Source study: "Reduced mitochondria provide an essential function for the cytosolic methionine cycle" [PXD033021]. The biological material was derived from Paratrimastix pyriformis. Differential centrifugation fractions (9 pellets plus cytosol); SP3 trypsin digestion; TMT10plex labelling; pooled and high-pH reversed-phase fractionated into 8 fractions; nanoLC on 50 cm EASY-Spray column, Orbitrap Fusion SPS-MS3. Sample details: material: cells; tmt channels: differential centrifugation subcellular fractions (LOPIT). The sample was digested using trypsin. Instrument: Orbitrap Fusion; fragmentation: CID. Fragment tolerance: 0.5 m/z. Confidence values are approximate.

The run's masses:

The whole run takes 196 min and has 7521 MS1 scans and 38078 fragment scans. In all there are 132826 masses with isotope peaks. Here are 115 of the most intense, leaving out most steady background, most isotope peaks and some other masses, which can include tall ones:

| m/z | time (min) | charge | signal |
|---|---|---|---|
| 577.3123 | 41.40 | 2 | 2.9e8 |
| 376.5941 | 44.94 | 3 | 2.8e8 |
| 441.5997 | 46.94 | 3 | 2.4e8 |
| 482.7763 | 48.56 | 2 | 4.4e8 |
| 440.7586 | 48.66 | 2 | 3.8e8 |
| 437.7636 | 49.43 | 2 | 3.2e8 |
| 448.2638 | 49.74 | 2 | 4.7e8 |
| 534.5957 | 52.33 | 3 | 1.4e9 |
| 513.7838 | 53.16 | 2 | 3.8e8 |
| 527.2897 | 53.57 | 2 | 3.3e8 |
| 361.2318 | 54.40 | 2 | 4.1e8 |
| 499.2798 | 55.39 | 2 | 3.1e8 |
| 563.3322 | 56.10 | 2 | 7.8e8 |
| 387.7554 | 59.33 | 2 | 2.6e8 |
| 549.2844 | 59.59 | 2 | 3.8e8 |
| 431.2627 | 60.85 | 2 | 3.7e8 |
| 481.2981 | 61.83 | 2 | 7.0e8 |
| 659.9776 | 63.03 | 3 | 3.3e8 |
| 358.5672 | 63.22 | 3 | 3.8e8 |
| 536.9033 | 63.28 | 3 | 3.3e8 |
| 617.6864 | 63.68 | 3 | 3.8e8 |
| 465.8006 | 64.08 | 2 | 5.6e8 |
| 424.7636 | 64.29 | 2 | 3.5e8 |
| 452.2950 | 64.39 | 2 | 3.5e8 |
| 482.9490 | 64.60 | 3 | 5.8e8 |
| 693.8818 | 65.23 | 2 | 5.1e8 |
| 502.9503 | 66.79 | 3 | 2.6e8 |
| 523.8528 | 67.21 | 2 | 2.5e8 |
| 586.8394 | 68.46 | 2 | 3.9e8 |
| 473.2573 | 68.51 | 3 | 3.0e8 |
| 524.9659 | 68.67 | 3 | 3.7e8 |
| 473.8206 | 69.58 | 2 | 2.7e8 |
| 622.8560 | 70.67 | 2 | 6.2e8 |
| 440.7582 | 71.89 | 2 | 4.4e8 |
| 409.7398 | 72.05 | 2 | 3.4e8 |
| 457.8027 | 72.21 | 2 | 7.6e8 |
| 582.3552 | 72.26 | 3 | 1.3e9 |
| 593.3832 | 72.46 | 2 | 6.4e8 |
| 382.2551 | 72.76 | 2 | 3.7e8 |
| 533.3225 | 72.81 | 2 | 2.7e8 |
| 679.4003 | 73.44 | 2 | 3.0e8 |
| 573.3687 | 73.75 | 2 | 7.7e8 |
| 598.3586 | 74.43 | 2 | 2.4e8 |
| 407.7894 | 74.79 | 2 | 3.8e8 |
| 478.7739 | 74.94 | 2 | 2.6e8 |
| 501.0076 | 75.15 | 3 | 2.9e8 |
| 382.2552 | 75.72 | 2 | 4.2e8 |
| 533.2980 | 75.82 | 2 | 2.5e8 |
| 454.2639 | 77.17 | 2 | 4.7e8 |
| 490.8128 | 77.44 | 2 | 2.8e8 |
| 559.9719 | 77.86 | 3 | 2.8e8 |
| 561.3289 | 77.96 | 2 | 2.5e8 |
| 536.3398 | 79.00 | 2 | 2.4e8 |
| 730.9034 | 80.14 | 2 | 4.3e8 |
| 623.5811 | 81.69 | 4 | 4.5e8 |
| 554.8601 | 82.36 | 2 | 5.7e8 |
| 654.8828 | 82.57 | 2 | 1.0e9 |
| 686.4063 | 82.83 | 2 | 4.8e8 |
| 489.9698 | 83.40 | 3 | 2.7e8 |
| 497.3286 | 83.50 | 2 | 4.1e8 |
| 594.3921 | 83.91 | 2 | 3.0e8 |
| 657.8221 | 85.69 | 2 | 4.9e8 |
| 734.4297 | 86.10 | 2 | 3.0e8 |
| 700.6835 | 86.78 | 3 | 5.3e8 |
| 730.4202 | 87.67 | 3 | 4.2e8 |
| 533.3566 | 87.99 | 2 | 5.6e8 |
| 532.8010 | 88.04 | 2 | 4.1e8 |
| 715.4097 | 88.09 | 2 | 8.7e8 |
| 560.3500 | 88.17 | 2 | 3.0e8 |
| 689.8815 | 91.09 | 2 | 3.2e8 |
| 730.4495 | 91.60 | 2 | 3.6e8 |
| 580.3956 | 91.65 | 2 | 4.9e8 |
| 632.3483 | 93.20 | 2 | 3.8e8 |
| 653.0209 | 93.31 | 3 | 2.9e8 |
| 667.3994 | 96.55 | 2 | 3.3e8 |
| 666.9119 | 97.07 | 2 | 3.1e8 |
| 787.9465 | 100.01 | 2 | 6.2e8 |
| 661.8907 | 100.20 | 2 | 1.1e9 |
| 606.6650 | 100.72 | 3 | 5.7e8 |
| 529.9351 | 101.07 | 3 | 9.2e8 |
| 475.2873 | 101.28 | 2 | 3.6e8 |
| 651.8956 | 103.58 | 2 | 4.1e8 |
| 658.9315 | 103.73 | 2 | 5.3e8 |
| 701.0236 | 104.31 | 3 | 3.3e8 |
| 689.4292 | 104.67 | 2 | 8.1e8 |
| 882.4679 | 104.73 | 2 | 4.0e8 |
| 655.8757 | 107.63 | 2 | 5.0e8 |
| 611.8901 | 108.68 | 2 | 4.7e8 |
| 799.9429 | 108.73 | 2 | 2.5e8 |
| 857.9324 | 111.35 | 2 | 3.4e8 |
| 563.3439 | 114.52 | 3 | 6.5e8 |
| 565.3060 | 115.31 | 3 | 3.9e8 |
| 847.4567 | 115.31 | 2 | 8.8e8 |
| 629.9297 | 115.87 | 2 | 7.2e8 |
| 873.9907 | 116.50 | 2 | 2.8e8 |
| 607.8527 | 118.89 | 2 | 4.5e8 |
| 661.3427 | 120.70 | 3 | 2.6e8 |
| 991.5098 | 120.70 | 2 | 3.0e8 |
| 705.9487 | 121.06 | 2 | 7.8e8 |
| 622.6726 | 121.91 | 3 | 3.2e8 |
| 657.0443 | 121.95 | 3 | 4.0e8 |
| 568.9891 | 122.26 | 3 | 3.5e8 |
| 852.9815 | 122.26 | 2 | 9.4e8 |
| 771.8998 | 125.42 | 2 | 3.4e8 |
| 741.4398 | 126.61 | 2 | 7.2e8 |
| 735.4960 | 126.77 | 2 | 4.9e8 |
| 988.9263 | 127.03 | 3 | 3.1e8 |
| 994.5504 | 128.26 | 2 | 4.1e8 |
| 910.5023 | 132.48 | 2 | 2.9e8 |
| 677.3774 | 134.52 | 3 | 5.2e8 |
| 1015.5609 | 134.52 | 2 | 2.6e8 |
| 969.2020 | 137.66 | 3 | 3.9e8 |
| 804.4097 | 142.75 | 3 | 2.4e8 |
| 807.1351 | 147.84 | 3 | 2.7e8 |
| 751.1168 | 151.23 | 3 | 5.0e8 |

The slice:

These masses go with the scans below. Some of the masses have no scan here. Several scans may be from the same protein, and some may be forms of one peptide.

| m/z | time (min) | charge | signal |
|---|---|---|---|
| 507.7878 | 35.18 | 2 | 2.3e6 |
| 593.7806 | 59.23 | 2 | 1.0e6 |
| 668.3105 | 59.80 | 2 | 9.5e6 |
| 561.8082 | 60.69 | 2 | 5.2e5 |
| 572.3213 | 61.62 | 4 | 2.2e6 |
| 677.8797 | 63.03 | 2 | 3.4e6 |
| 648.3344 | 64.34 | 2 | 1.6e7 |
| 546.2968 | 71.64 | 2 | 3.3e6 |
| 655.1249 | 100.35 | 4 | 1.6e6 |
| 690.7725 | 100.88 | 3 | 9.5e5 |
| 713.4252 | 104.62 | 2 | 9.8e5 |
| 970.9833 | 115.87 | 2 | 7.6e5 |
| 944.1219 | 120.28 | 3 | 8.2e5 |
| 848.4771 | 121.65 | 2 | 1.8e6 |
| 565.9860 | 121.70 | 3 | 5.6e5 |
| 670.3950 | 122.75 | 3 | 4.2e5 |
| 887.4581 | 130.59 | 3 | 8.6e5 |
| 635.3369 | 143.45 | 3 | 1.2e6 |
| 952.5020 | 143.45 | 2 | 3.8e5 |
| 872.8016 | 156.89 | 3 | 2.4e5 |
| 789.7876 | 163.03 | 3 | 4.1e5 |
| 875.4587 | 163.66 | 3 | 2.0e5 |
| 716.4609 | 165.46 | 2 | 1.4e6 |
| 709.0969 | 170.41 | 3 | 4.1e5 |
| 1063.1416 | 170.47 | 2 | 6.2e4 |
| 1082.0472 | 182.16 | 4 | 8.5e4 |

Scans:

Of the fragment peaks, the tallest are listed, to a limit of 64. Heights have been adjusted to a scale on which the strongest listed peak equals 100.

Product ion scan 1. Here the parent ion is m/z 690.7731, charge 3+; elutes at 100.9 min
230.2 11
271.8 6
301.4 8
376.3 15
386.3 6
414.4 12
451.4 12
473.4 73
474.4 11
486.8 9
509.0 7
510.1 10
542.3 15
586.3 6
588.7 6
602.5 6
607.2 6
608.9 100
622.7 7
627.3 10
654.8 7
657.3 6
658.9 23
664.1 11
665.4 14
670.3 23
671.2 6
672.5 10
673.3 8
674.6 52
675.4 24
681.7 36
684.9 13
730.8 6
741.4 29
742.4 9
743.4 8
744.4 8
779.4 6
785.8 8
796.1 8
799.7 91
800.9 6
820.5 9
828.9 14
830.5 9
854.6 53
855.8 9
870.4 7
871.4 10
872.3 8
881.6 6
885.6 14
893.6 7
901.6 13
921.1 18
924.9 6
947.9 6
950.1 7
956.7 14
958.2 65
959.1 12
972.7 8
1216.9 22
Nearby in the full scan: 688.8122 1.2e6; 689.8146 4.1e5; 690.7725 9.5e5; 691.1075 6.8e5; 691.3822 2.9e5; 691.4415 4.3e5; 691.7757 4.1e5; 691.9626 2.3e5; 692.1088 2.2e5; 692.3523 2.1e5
What each peak is: 301.4 [b1], 376.3 [y1], 386.3 [a2], 414.4 [b2], 451.4 [y4^2], 473.4 [y2], 474.4 [y2 isotope], 486.8 [y5^2], 542.3 [b3], 608.9 [y7^2], 665.4 [y8^2], 670.3 [b4], 671.2 [b4 isotope], 684.9 [prec-H2O^3], 741.4 [b5], 742.4 [b5 isotope], 799.7 [b11^2], 828.9 [y11^2], 830.5 [y3], 854.6 [b6], 855.8 [b6 isotope], 885.6 [y12^2], 901.6 [y4], 972.7 [y5], 1216.9 [y7]
Rank 1: (tmt)-ALQQALPFAAK(tmt)PK(tmt)
Est. probability: 99%
From: Ribosome biogenesis protein BMS1 (PAPYR_7840, A0ABQ8UEF3)

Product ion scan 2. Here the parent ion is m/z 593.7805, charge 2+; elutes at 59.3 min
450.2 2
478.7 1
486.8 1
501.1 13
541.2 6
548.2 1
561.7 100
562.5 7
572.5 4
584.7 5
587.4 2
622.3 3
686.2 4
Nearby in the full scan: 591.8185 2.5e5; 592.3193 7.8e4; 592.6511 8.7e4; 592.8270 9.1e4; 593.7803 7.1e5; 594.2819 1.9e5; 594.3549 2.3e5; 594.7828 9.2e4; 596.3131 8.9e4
What each peak is: 501.1 [b3], 584.7 [prec-H2O^2], 686.2 [y5]
Rank 1: (tmt)-GVDC(cam)FGM(ox)R
Est. probability: 90%
From: Phosphoenolpyruvate synthase (PAPYR_4885, A0ABQ8UKY7)

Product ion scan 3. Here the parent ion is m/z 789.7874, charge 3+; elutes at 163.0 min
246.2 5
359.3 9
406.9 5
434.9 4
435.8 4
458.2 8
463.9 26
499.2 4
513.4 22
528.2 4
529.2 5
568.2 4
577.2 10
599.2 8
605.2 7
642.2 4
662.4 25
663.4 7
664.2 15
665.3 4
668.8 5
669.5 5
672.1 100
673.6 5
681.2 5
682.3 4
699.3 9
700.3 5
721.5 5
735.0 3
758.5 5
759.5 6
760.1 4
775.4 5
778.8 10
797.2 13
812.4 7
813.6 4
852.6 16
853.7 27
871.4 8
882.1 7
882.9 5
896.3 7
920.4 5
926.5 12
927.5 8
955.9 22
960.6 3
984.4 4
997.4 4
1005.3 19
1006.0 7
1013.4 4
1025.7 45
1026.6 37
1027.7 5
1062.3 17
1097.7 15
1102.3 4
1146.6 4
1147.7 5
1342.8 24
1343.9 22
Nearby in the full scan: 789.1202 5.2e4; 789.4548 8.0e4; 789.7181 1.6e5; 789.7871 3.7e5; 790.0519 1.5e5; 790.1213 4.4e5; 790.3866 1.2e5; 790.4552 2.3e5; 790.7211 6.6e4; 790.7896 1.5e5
What each peak is: 246.2 [y2], 359.3 [y3], 458.2 [y4], 463.9 [b7^2], 513.4 [b8^2], 662.4 [y6], 663.4 [y6 isotope], 672.1 [y13^2], 699.3 [b4], 700.3 [b4 isotope], 721.5 [y14^2], 758.5 [y7-NH3], 775.4 [y7], 778.8 [y16^2], 797.2 [b14^2], 812.4 [b5], 853.7 [b15^2], 882.1 [b16^2], 926.5 [b7], 927.5 [b7 isotope], 955.9 [b17^2], 960.6 [y9], 1005.3 [b18^2], 1025.7 [b8], 1026.6 [b8 isotope], 1146.6 [y11], 1342.8 [y13], 1343.9 [y13 isotope]
Rank 1: (tmt)-C(cam)PLVLGGVPVGENALGFVLAR
Est. probability: 99%
From: Ribosome biogenesis protein BMS1 (PAPYR_7840, A0ABQ8UEF3)

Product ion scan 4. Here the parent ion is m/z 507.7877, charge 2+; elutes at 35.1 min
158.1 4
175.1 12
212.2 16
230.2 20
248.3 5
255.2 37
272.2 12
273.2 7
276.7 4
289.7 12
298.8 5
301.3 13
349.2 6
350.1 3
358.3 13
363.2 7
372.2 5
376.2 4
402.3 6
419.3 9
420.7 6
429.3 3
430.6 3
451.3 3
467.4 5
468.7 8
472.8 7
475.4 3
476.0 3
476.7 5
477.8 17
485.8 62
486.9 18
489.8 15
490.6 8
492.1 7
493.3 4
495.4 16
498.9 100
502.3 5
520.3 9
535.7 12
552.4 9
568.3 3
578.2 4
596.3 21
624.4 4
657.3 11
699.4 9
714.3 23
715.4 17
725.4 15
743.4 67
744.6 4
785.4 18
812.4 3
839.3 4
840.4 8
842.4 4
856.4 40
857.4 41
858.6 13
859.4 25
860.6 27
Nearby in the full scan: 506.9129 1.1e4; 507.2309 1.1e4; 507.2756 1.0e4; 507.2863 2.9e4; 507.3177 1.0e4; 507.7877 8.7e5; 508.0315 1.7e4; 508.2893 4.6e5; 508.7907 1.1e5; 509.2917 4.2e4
What each peak is: 158.1 [y1-NH3], 175.1 [y1], 255.2 [y2-NH3], 272.2 [y2], 301.3 [b1], 358.3 [b2], 402.3 [y3-NH3], 419.3 [y3], 467.4 [a3], 495.4 [b3], 498.9 [prec-H2O^2], 502.3 [y4-H2O], 520.3 [y4], 578.2 [b4-H2O], 596.3 [b4], 657.3 [y5], 714.3 [y6], 725.4 [b5-H2O], 743.4 [b5], 744.6 [b5 isotope], 840.4 [b6]
Rank 1: (tmt)-AGHTFPR
Est. probability: 99%
From: a variant or close relative of Phosphoenolpyruvate synthase (PAPYR_4885, A0ABQ8UKY7)

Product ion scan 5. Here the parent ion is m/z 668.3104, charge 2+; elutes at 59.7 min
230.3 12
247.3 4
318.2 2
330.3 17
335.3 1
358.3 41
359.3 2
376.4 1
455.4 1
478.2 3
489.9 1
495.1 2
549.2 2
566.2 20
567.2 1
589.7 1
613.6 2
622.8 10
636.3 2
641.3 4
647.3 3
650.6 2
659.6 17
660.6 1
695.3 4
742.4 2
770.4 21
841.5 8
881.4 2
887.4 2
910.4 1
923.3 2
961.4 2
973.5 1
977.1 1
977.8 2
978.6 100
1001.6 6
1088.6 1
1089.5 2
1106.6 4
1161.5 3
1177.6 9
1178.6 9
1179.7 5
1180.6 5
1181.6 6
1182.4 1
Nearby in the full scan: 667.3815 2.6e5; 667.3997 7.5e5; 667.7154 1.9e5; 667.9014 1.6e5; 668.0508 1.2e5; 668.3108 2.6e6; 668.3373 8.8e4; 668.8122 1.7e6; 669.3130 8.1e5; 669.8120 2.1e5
What each peak is: 318.2 [y2-NH3], 330.3 [a1], 358.3 [b1], 359.3 [b1 isotope], 478.2 [y3-NH3], 566.2 [y4], 567.2 [y4 isotope], 641.3 [b3], 659.6 [prec-H2O^2], 695.3 [y5], 770.4 [b4], 841.5 [b5], 881.4 [y6], 961.4 [y7-NH3], 978.6 [y7], 1001.6 [b6], 1161.5 [b7]
Rank 1: (tmt)-QPWEAC(cam)C(cam)R
Est. probability: 99%
From: Phosphoenolpyruvate synthase (PAPYR_4885, A0ABQ8UKY7)

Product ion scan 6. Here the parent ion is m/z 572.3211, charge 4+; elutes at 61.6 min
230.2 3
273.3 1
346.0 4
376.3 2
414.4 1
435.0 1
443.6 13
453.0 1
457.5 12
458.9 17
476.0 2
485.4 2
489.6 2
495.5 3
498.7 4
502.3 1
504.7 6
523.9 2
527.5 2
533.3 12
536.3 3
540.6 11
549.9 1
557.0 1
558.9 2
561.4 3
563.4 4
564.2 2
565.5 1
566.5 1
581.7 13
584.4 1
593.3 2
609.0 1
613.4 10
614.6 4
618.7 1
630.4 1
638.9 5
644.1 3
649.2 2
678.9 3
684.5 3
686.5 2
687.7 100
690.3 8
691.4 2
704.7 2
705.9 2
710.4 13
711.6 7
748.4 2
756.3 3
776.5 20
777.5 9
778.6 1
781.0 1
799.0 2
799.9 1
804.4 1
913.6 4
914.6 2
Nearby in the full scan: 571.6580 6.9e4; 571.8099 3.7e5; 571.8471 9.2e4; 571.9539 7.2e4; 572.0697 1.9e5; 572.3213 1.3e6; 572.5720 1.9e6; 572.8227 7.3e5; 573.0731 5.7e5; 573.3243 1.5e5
What each peak is: 457.5 [b6^2], 458.9 [y8^3], 485.4 [b3], 533.3 [b10^3], 536.3 [y2], 563.4 [b8^2], 581.7 [y6^2], 593.3 [y3], 613.4 [b4], 614.6 [b4 isotope], 638.9 [y7^2], 687.7 [y8^2], 690.3 [y4], 691.4 [y4 isotope], 776.5 [b5], 777.5 [b5 isotope], 799.0 [b10^2], 913.6 [b6], 914.6 [b6 isotope]
Rank 1: (tmt)-LAAQYHPDK(tmt)NPGC(cam)K(tmt)
Est. probability: 99%
From: protein-tyrosine-phosphatase (PAPYR_1863, A0ABQ8UYB5)

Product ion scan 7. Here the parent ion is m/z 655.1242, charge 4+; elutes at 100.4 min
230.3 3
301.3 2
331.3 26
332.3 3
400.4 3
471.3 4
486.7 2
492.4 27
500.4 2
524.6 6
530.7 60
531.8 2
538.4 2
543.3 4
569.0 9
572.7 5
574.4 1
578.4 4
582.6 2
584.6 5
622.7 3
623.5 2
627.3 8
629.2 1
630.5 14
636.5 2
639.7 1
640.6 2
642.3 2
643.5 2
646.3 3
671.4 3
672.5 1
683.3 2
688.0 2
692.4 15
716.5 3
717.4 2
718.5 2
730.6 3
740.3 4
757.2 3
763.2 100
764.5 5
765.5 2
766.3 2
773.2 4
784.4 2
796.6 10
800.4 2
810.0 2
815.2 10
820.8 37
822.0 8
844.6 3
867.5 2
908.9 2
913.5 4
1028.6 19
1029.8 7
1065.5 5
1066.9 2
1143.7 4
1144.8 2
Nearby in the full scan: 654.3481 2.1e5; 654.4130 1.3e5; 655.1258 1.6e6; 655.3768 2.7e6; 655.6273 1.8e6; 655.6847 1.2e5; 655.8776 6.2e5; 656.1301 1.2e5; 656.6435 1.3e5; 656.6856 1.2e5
What each peak is: 331.3 [y3], 400.4 [b2], 471.3 [b3], 492.4 [y11^3], 500.4 [y7^2], 530.7 [y12^3], 543.3 [y5], 584.6 [b4], 671.4 [b5], 672.5 [b5 isotope], 692.4 [b15^3], 763.2 [b17^3], 796.6 [b18^3], 810.0 [b13^2], 815.2 [b19^3], 913.5 [b7], 1028.6 [b8], 1029.8 [b8 isotope], 1143.7 [b9], 1144.8 [b9 isotope]
Rank 1: (tmt)-AVALSLEDDRYGVVK(tmt)PDVGR
Est. probability: 98%
From: Nucleoporin protein Ndc1-Nup (PAPYR_6953, A0ABQ8UEA3)

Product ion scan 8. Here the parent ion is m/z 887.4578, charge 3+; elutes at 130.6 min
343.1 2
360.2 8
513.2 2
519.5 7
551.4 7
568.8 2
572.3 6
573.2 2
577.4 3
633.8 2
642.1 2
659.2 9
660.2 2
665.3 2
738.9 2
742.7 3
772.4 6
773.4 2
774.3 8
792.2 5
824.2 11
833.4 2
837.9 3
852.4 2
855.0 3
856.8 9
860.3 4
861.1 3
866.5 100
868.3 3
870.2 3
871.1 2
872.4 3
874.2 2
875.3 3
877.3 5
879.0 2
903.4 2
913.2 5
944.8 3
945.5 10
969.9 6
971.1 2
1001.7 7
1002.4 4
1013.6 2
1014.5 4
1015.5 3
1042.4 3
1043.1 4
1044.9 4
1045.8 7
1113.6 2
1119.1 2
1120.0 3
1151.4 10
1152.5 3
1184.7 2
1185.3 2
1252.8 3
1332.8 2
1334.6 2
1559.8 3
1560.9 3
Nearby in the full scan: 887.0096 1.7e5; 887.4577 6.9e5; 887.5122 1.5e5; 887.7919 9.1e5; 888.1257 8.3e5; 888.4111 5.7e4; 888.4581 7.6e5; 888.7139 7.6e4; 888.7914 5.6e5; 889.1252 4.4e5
What each peak is: 360.2 [y3], 551.4 [b8^2], 572.3 [y5], 573.2 [y5 isotope], 577.4 [b3], 659.2 [y6], 660.2 [y6 isotope], 738.9 [b11^2], 774.3 [b12^2], 824.2 [b13^2], 837.9 [y15^2], 1001.7 [b16^2], 1014.5 [y9], 1015.5 [y9 isotope], 1042.4 [y19^2], 1044.9 [b17^2], 1113.6 [y10], 1151.4 [b19^2], 1559.8 [y14], 1560.9 [y14 isotope]
Rank 1: (tmt)-AM(ox)EGRPVDVEFAVELLSPDQGR
Est. probability: 99%
From: Phosphoenolpyruvate synthase (PAPYR_4885, A0ABQ8UKY7)

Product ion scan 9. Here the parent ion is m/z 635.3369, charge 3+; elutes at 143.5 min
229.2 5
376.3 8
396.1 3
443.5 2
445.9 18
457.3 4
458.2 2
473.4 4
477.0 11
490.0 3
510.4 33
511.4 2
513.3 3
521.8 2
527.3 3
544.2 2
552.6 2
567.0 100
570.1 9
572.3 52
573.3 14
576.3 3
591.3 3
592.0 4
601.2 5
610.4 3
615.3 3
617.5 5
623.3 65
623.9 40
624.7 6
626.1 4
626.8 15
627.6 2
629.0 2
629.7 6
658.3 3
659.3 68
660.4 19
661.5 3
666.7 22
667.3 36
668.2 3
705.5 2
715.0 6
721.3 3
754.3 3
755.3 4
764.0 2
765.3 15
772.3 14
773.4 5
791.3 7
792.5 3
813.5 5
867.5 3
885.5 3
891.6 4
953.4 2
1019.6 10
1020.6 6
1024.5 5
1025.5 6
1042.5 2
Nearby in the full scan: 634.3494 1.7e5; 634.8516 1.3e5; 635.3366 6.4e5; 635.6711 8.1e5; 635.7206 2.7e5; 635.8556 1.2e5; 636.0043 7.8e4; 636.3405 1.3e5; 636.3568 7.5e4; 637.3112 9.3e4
Against scan 8, this peptide measures about 756.36 Da lighter. The peaks in common include that scan's y5 and y6. Moved by the same mass, divided by the ion's charge: scan 8's b13^2 to 445.9 (b6^2 here), b16^2 to 623.3 (b9^2 here).
What each peak is: 445.9 [b6^2], 457.3 [y4-H2O], 510.4 [b7^2], 567.0 [b8^2], 572.3 [y5], 623.3 [b9^2], 659.3 [y6], 660.4 [y6 isotope], 667.3 [b10^2], 772.3 [y7], 791.3 [b5], 885.5 [y8], 1019.6 [b7], 1020.6 [b7 isotope]
Rank 1: (tmt)-DVEFAVELLSPDQGR
Est. probability: 90%
From: Phosphoenolpyruvate synthase (PAPYR_4885, A0ABQ8UKY7)

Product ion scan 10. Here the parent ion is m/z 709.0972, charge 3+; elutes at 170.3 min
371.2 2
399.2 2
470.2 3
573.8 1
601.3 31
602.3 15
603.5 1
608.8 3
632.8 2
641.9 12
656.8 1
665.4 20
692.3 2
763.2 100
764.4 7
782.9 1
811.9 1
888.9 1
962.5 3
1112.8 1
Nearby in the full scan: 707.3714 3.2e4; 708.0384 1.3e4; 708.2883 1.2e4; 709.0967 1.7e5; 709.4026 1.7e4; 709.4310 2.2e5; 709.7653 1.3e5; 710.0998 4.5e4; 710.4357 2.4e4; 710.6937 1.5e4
What each peak is: 601.3 [y6], 602.3 [y6 isotope], 608.8 [b10^2], 665.4 [b11^2], 763.2 [b13^2], 962.5 [b17^2]
Rank 1: (tmt)-LAQLAHPLAALPVPPGFAL
Est. probability: 85%
From: Phosphoenolpyruvate synthase (PAPYR_4885, A0ABQ8UKY7)

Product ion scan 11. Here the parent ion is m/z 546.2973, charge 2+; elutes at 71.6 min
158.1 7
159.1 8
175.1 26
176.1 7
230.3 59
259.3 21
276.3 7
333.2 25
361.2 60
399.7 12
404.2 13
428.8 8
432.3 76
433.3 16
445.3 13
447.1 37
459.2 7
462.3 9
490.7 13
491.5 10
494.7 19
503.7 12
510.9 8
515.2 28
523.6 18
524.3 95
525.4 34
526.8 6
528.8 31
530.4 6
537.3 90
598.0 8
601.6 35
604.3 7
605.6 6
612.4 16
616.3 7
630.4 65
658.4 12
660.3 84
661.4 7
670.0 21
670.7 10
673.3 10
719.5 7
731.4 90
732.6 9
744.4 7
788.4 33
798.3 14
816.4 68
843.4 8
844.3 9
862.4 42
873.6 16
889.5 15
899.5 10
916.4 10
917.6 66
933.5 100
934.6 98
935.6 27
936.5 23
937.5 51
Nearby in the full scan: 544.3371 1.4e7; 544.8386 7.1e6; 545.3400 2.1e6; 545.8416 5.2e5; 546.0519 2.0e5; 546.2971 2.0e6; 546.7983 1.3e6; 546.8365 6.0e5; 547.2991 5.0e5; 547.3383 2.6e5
What each peak is: 158.1 [y1-NH3], 159.1 [immonium W], 175.1 [y1], 276.3 [y2], 333.2 [a1], 361.2 [b1], 404.2 [a2], 432.3 [b2], 433.3 [b2 isotope], 445.3 [y3-NH3], 462.3 [y3], 537.3 [prec-H2O^2], 612.4 [b4-H2O], 630.4 [b4], 660.3 [y5], 661.4 [y5 isotope], 731.4 [y6], 732.6 [y6 isotope], 816.4 [b5], 889.5 [a6], 899.5 [b6-H2O], 917.6 [b6]
Rank 1: (tmt)-MAPTWTR
Est. probability: 90%
From: Phosphatase PAP2 family protein (PAPYR_1976, A0ABQ8UQH2)

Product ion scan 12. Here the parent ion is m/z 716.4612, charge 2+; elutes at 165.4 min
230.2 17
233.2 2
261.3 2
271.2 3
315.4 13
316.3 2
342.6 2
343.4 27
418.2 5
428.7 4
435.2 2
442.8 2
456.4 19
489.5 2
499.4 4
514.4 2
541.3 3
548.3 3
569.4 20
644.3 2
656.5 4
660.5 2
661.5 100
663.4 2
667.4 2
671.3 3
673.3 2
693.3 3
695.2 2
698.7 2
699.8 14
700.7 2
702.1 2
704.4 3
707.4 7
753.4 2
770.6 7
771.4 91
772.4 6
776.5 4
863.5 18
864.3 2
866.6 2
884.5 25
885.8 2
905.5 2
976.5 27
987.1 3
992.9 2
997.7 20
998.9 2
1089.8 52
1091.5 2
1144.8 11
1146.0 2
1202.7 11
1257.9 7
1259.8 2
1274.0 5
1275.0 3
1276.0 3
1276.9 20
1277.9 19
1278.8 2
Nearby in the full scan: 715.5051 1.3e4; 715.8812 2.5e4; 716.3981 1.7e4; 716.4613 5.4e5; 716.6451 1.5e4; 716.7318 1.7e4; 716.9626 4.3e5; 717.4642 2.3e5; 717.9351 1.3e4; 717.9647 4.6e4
What each peak is: 271.2 [y2-NH3], 315.4 [a1], 343.4 [b1], 418.2 [y3-NH3], 435.2 [y3], 456.4 [b2], 541.3 [a3], 548.3 [y4], 569.4 [b3], 656.5 [b4], 661.5 [y5], 771.4 [b5], 772.4 [b5 isotope], 776.5 [y6], 863.5 [y7], 864.3 [y7 isotope], 884.5 [b6], 976.5 [y8], 997.7 [b7], 1089.8 [y9], 1144.8 [b8], 1146.0 [b8 isotope], 1257.9 [b9]
Rank 1: (tmt)-ILLSDIIFLR
Est. probability: 99%
From: Ribosome biogenesis protein BMS1 (PAPYR_7840, A0ABQ8UEF3)

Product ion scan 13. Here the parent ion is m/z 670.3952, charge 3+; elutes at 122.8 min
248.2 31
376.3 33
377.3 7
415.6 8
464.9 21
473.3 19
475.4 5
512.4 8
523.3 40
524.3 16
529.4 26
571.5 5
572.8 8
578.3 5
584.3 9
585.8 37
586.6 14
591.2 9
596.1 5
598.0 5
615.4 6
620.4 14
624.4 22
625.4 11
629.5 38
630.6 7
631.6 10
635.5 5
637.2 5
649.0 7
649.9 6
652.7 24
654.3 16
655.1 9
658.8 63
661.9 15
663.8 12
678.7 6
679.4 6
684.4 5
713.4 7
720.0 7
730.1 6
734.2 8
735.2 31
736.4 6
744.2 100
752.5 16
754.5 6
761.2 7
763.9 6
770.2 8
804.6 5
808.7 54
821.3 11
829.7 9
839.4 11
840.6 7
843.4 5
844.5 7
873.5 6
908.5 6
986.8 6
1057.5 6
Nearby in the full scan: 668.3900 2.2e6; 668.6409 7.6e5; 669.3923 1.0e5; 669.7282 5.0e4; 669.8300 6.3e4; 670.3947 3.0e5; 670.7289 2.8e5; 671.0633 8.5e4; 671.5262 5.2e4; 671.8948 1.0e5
What each peak is: 376.3 [y1], 377.3 [y1 isotope], 464.9 [b8^2], 523.3 [y2], 524.3 [y2 isotope], 529.4 [b9^2], 585.8 [b10^2], 591.2 [y8^2], 620.4 [b11-H2O^2], 624.4 [y3], 625.4 [y3 isotope], 629.5 [b11^2], 631.6 [y9-H2O^2], 684.4 [b12-H2O^2], 735.2 [b13-H2O^2], 744.2 [b13^2], 752.5 [y4], 808.7 [b14-H2O^2], 839.4 [y5], 1057.5 [b9]
Rank 1: (tmt)-VAATGTVVELSQTFK(tmt)
Est. probability: 99%
From: Ribosome biogenesis protein BMS1 (PAPYR_7840, A0ABQ8UEF3)

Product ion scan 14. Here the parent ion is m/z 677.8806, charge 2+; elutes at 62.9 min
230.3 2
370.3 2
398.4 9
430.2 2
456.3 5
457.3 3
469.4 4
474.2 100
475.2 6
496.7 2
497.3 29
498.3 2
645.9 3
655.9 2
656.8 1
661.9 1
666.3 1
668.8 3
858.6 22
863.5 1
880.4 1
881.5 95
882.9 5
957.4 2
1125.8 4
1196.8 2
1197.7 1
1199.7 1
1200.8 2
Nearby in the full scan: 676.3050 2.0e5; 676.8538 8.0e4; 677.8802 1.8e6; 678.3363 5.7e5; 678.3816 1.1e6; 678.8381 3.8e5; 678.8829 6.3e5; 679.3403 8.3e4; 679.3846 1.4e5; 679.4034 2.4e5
What each peak is: 370.3 [a2], 398.4 [b2], 456.3 [y4-H2O], 469.4 [a3], 474.2 [y4], 475.2 [y4 isotope], 497.3 [b3], 498.3 [b3 isotope], 668.8 [prec-H2O^2], 858.6 [y8], 863.5 [b7-H2O], 881.5 [b7]
Rank 1: (tmt)-PAVPATDPTTR
Est. probability: 90%
From: Phosphoenolpyruvate synthase (PAPYR_4885, A0ABQ8UKY7)

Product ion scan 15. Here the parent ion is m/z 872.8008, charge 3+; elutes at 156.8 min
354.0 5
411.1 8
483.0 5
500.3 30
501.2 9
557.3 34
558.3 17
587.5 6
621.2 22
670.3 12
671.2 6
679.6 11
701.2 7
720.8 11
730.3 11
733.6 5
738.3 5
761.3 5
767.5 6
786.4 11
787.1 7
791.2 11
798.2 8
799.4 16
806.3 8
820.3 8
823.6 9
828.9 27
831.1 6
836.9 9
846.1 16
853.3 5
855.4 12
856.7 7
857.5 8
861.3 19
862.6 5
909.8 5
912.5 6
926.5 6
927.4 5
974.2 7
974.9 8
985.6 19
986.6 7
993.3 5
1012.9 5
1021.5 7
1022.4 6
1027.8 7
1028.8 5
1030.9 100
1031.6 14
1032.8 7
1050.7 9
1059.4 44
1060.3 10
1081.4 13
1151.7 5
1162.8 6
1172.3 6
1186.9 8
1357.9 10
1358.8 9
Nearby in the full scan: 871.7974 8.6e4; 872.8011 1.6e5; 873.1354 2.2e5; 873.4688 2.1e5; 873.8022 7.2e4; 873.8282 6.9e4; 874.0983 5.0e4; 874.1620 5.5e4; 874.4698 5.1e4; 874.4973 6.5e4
What each peak is: 500.3 [y4], 501.2 [y4 isotope], 557.3 [y5], 670.3 [y6], 671.2 [y6 isotope], 679.6 [b12^2], 730.3 [b13^2], 846.1 [b15^2], 926.5 [y8], 927.4 [y8 isotope], 974.2 [b17^2], 985.6 [b8], 986.6 [b8 isotope], 1030.9 [b18^2], 1059.4 [b19^2], 1162.8 [b21-H2O^2], 1357.9 [b12]
Rank 1: (tmt)-ASTLVQGVTTAVTMTQQLGPQQQ
Est. probability: 90%
From: Receptor expression-enhancing protein 5/6 (PAPYR_5862, A0ABQ8UJ66)

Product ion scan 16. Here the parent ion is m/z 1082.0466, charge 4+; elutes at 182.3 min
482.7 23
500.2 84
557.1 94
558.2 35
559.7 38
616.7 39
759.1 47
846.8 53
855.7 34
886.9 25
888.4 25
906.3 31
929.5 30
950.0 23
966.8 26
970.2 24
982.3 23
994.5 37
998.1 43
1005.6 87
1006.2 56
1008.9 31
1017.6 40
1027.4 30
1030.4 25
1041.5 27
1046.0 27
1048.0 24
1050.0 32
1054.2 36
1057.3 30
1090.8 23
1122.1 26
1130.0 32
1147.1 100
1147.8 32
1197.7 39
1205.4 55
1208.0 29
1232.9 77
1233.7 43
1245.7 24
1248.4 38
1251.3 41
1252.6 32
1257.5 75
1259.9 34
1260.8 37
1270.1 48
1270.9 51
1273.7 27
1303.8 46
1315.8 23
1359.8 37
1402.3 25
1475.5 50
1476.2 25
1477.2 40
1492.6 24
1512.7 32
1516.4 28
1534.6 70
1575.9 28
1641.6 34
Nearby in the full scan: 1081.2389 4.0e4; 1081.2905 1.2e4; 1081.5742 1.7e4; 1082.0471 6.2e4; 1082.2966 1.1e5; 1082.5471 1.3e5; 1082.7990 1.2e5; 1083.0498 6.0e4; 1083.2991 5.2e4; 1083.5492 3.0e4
What each peak is: 500.2 [y4], 557.1 [y5], 558.2 [y5 isotope], 888.4 [b6-H2O], 906.3 [b6], 1005.6 [b7], 1027.4 [y9], 1197.7 [b21^2], 1303.8 [b10], 1476.2 [b27^2], 1575.9 [b13-NH3]
Rank 1: (tmt)-QANESFVQVAGMTTTQASTLVQGVTTAVTM(ox)TQQLGPQQQ
Est. probability: 40%
Next best: (tmt)-QANESFVQVAGM(ox)TTTQASTLVQGVTTAVTMTQQLGPQQQ, 20%
From: Receptor expression-enhancing protein 5/6 (PAPYR_5862, A0ABQ8UJ66), if the peptide is right

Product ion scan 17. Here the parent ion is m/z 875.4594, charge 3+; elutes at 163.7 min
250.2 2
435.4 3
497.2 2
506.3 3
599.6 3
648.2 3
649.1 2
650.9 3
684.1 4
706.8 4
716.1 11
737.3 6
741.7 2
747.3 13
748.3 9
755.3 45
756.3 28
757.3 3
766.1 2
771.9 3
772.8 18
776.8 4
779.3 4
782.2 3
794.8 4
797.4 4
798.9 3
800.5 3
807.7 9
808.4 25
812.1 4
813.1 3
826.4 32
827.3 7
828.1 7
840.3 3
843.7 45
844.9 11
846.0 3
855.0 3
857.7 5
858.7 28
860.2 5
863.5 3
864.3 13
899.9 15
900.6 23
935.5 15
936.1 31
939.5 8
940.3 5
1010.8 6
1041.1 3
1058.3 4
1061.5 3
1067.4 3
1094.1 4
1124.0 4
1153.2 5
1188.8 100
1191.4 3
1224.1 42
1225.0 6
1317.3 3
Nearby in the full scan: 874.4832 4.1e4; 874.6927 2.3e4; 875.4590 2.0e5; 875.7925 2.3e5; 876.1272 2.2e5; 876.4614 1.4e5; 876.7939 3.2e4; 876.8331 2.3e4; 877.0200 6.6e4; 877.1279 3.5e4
What each peak is: 250.2 [y2], 648.2 [b4], 716.1 [b12^2], 737.3 [y7-H2O], 747.3 [b5], 755.3 [y7], 756.3 [y7 isotope], 772.8 [b13^2], 807.7 [b14^2], 826.4 [y8], 827.3 [y8 isotope], 843.7 [b15^2], 899.9 [b16^2], 935.5 [b17^2], 939.5 [y9], 940.3 [y9 isotope], 1224.1 [b23^2]
Rank 1: (tmt)-FAEAVPEGSLAELAALAPSHLAAC(cam)
Est. probability: 90%
From: Phosphoenolpyruvate synthase (PAPYR_4885, A0ABQ8UKY7)

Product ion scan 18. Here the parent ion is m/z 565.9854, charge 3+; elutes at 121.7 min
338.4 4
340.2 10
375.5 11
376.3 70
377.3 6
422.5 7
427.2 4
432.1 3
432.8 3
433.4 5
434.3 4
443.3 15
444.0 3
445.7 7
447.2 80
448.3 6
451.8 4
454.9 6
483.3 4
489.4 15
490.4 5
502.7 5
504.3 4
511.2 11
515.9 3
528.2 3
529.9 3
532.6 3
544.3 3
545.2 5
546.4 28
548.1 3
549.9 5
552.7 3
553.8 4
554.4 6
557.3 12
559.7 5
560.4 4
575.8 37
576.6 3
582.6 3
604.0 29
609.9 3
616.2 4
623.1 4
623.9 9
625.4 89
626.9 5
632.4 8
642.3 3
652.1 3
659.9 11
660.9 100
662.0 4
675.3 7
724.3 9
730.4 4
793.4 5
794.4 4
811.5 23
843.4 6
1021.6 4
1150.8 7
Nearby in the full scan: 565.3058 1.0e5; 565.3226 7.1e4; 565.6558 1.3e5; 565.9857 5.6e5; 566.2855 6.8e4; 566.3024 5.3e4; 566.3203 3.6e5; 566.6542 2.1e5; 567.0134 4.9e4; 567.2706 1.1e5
What each peak is: 376.3 [y1], 377.3 [y1 isotope], 443.3 [y6^2], 447.2 [y2], 511.2 [b7^2], 546.4 [y3], 575.8 [b8^2], 625.4 [b9^2], 660.9 [b10^2], 675.3 [y4], 724.3 [b4], 811.5 [b5], 1021.6 [b7]
Rank 1: (tmt)-DMFTSPLEVAK(tmt)
Est. probability: 99%
From: Ribosome biogenesis protein BMS1 (PAPYR_7840, A0ABQ8UEF3)

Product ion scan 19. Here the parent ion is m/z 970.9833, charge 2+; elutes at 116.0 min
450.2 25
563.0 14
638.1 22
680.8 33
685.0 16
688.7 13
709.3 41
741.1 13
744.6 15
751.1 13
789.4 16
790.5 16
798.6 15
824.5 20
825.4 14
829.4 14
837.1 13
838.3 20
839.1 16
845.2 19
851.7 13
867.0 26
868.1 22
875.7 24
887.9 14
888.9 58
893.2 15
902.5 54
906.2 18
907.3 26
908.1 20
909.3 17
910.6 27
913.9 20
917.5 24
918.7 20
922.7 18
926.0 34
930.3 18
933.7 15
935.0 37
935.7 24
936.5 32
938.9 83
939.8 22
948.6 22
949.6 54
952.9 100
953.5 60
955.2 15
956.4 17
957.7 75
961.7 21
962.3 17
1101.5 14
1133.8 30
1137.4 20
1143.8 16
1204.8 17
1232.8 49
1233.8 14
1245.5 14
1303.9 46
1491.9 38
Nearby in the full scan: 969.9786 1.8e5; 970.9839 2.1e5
What each peak is: 450.2 [y4], 709.3 [y7], 936.5 [y9], 962.3 [prec-H2O^2], 1133.8 [b8], 1232.8 [b9], 1233.8 [b9 isotope], 1303.9 [b10], 1491.9 [b12]
Rank 1: (tmt)-QANESFVQVAGMTTTQ
Est. probability: 30%
From: Receptor expression-enhancing protein 5/6 (PAPYR_5862, A0ABQ8UJ66), if the peptide is right

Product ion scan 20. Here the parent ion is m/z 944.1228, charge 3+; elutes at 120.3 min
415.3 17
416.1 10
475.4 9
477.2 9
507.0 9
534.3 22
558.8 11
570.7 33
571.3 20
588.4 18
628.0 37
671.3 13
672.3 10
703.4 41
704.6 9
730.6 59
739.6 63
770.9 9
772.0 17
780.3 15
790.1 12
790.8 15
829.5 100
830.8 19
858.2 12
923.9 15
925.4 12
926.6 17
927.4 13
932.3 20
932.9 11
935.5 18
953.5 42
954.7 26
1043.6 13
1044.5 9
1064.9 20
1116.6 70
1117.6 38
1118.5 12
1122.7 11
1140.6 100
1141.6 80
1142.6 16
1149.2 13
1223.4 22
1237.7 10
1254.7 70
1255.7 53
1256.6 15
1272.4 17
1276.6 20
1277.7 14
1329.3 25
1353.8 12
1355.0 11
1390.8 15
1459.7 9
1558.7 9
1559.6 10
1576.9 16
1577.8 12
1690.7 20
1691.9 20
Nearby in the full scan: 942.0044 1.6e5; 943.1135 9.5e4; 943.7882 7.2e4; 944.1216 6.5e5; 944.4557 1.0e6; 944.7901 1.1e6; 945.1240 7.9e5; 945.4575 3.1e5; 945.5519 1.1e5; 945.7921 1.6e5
What each peak is: 415.3 [y7^2], 475.4 [b2], 534.3 [y4], 570.7 [y10^2], 588.4 [b3], 628.0 [y11^2], 671.3 [y5], 703.4 [b4], 704.6 [b4 isotope], 739.6 [b10^2], 829.5 [y7], 858.2 [y15^2], 926.6 [y8-H2O], 927.4 [y8-H2O isotope], 953.5 [b6], 954.7 [b6 isotope], 1043.6 [y9], 1044.5 [y9 isotope], 1064.9 [y18^2], 1116.6 [b7], 1117.6 [b7 isotope], 1140.6 [y10], 1141.6 [y10 isotope], 1149.2 [b18^2], 1237.7 [y11-NH3], 1254.7 [y11], 1255.7 [y11 isotope], 1272.4 [b20^2], 1276.6 [b8], 1277.7 [b8 isotope], 1353.8 [y12], 1355.0 [y12 isotope], 1390.8 [b9], 1459.7 [b10-H2O], 1558.7 [b11-H2O], 1576.9 [b11], 1577.8 [b11 isotope], 1690.7 [b12], 1691.9 [b12 isotope]
Rank 1: (tmt)-NMIDSYYC(cam)NSVNPVDGTHFVLR
Est. probability: 99%
From: a variant or close relative of Phosphoenolpyruvate synthase (PAPYR_4885, A0ABQ8UKY7)

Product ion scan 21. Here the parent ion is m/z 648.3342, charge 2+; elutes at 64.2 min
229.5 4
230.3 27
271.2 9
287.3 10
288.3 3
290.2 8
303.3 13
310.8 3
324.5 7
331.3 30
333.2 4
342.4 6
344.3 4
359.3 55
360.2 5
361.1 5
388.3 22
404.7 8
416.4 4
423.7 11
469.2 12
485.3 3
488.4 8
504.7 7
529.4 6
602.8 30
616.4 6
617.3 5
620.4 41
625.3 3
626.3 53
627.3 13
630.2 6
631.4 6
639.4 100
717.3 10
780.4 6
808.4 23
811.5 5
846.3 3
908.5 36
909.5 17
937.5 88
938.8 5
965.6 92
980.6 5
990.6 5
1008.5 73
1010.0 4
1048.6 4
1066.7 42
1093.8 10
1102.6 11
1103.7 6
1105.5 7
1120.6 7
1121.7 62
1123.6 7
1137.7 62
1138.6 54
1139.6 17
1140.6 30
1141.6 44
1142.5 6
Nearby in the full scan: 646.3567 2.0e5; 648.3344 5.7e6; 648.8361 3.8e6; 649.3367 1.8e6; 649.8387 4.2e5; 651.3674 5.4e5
What each peak is: 271.2 [y2-NH3], 303.3 [a1], 331.3 [b1], 342.4 [y3-NH3], 359.3 [y3], 388.3 [b2], 485.3 [b3], 488.4 [y4], 639.4 [prec-H2O^2], 808.4 [b5], 811.5 [y6], 908.5 [y7], 909.5 [y7 isotope], 937.5 [b6], 965.6 [y8], 980.6 [a7], 990.6 [b7-H2O], 1008.5 [b7], 1121.7 [b8]
Rank 1: (tmt)-TGPYC(cam)EALR
Est. probability: 99%
From: Phosphoenolpyruvate synthase (PAPYR_4885, A0ABQ8UKY7)

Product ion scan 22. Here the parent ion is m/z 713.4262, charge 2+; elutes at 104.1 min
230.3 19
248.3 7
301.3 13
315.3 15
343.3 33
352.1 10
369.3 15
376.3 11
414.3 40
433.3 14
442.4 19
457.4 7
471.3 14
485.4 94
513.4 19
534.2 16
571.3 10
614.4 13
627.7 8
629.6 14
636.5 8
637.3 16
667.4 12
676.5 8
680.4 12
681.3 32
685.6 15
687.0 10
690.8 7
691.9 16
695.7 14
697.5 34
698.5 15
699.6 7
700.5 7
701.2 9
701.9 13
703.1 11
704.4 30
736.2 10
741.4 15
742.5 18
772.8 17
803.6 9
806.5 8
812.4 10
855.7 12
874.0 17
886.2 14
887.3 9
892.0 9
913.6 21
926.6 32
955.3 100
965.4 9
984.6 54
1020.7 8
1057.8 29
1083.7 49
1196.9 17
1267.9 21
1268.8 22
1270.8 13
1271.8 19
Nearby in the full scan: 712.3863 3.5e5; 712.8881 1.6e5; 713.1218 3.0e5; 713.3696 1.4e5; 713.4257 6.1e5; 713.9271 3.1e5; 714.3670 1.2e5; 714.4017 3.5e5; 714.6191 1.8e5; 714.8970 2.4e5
What each peak is: 315.3 [a1], 343.3 [b1], 369.3 [y3], 414.3 [a2], 442.4 [b2], 457.4 [y9^2], 485.4 [a3], 513.4 [b3], 571.3 [y5], 614.4 [b4], 667.4 [b5-H2O or y6-NH3], 685.6 [b5], 704.4 [prec-H2O^2], 741.4 [y7], 742.5 [b6], 812.4 [y8], 855.7 [b7], 913.6 [y9], 926.6 [b8], 984.6 [y10], 1057.8 [b9], 1083.7 [y11]
Rank 1: (tmt)-LVATAGIAMPPR
Est. probability: 99%
From: Phosphoenolpyruvate synthase (PAPYR_4885, A0ABQ8UKY7)

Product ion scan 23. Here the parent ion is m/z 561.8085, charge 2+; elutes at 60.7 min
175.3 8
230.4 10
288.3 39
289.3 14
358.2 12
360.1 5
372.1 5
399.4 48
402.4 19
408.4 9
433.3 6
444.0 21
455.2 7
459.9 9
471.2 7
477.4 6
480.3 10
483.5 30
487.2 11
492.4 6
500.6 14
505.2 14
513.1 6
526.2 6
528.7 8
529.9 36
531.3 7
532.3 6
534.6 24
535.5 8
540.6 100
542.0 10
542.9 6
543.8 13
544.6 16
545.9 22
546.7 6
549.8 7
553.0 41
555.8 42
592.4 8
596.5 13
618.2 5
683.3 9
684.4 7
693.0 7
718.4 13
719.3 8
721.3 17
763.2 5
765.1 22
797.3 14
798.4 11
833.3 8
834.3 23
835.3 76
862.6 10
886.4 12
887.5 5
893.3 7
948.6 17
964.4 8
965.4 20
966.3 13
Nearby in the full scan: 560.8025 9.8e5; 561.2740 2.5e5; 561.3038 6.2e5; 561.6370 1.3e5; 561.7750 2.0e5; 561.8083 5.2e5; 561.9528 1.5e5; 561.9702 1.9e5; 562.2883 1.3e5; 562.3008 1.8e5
What each peak is: 175.3 [y1], 288.3 [y2], 358.2 [b1], 402.4 [y3], 477.4 [a2], 487.2 [b2-H2O], 505.2 [b2], 513.1 [y4-H2O], 531.3 [y4], 553.0 [prec-H2O^2], 592.4 [b3], 618.2 [y5], 721.3 [b4], 835.3 [b5], 948.6 [b6]
Rank 1: (tmt)-QFSENLR
Est. probability: 85%
From: Receptor expression-enhancing protein 5/6 (PAPYR_5862, A0ABQ8UJ66)

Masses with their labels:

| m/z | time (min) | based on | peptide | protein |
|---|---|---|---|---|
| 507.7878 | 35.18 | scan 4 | (tmt)-AGHTFPR | a variant or close relative of Phosphoenolpyruvate synthase (A0ABQ8UKY7) |
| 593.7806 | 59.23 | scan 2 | (tmt)-GVDC(cam)FGM(ox)R | Phosphoenolpyruvate synthase (A0ABQ8UKY7) |
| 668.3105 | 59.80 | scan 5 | (tmt)-QPWEAC(cam)C(cam)R | Phosphoenolpyruvate synthase (A0ABQ8UKY7) |
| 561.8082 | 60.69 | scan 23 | (tmt)-QFSENLR | Receptor expression-enhancing protein 5/6 (A0ABQ8UJ66) |
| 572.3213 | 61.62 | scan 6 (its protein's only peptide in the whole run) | (tmt)-LAAQYHPDK(tmt)NPGC(cam)K(tmt) | protein-tyrosine-phosphatase (A0ABQ8UYB5) (rests on one peptide) |
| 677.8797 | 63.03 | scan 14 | (tmt)-PAVPATDPTTR | Phosphoenolpyruvate synthase (A0ABQ8UKY7) |
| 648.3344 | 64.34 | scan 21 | (tmt)-TGPYC(cam)EALR | Phosphoenolpyruvate synthase (A0ABQ8UKY7) |
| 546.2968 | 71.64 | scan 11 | (tmt)-MAPTWTR | Phosphatase PAP2 family protein (A0ABQ8UQH2) |
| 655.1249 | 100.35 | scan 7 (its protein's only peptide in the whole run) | (tmt)-AVALSLEDDRYGVVK(tmt)PDVGR | Nucleoporin protein Ndc1-Nup (A0ABQ8UEA3) (rests on one peptide) |
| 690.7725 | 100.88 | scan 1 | (tmt)-ALQQALPFAAK(tmt)PK(tmt) | Ribosome biogenesis protein BMS1 (A0ABQ8UEF3) |
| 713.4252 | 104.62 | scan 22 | (tmt)-LVATAGIAMPPR | Phosphoenolpyruvate synthase (A0ABQ8UKY7) |
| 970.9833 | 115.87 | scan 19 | (tmt)-QANESFVQVAGMTTTQ (only a guess) | Receptor expression-enhancing protein 5/6 (A0ABQ8UJ66), if the peptide is right |
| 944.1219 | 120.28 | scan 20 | (tmt)-NMIDSYYC(cam)NSVNPVDGTHFVLR | a variant or close relative of Phosphoenolpyruvate synthase (A0ABQ8UKY7) |
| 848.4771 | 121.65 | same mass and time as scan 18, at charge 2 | (tmt)-DMFTSPLEVAK(tmt) | Ribosome biogenesis protein BMS1 (A0ABQ8UEF3) |
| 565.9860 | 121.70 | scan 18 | (tmt)-DMFTSPLEVAK(tmt) | Ribosome biogenesis protein BMS1 (A0ABQ8UEF3) |
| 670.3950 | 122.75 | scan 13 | (tmt)-VAATGTVVELSQTFK(tmt) | Ribosome biogenesis protein BMS1 (A0ABQ8UEF3) |
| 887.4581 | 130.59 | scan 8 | (tmt)-AM(ox)EGRPVDVEFAVELLSPDQGR | Phosphoenolpyruvate synthase (A0ABQ8UKY7) |
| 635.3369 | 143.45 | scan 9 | (tmt)-DVEFAVELLSPDQGR | Phosphoenolpyruvate synthase (A0ABQ8UKY7) |
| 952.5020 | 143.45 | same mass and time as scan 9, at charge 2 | (tmt)-DVEFAVELLSPDQGR | Phosphoenolpyruvate synthase (A0ABQ8UKY7) |
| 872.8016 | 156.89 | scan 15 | (tmt)-ASTLVQGVTTAVTMTQQLGPQQQ | Receptor expression-enhancing protein 5/6 (A0ABQ8UJ66) |
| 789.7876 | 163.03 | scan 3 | (tmt)-C(cam)PLVLGGVPVGENALGFVLAR | Ribosome biogenesis protein BMS1 (A0ABQ8UEF3) |
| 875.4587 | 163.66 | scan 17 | (tmt)-FAEAVPEGSLAELAALAPSHLAAC(cam) | Phosphoenolpyruvate synthase (A0ABQ8UKY7) |
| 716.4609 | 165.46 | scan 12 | (tmt)-ILLSDIIFLR | Ribosome biogenesis protein BMS1 (A0ABQ8UEF3) |
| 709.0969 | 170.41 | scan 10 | (tmt)-LAQLAHPLAALPVPPGFAL | Phosphoenolpyruvate synthase (A0ABQ8UKY7) |
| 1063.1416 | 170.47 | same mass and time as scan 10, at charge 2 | (tmt)-LAQLAHPLAALPVPPGFAL | Phosphoenolpyruvate synthase (A0ABQ8UKY7) |
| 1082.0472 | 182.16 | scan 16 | (tmt)-QANESFVQVAGMTTTQASTLVQGVTTAVTM(ox)TQQLGPQQQ (only a guess) | Receptor expression-enhancing protein 5/6 (A0ABQ8UJ66), if the peptide is right |

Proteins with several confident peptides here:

- Scans 1, 3, 12, 13 and 18: 5 peptides of Ribosome biogenesis protein BMS1 (PAPYR_7840, A0ABQ8UEF3). These scans cover residues 1170-1190, 1314-1328, 1351-1361, 1399-1408 and 1473-1485 of its 1594 residues.
- Scans 2, 4, 5, 8, 9, 10, 14, 17, 20, 21 and 22: 11 peptides of Phosphoenolpyruvate synthase (PAPYR_4885, A0ABQ8UKY7) or of its close relatives.
- Scans 15 and 23: 2 peptides of Receptor expression-enhancing protein 5/6 (PAPYR_5862, A0ABQ8UJ66). These scans cover residues 161-167 and 434-456 of its 456 residues. Scans 16 and 19 may belong here too.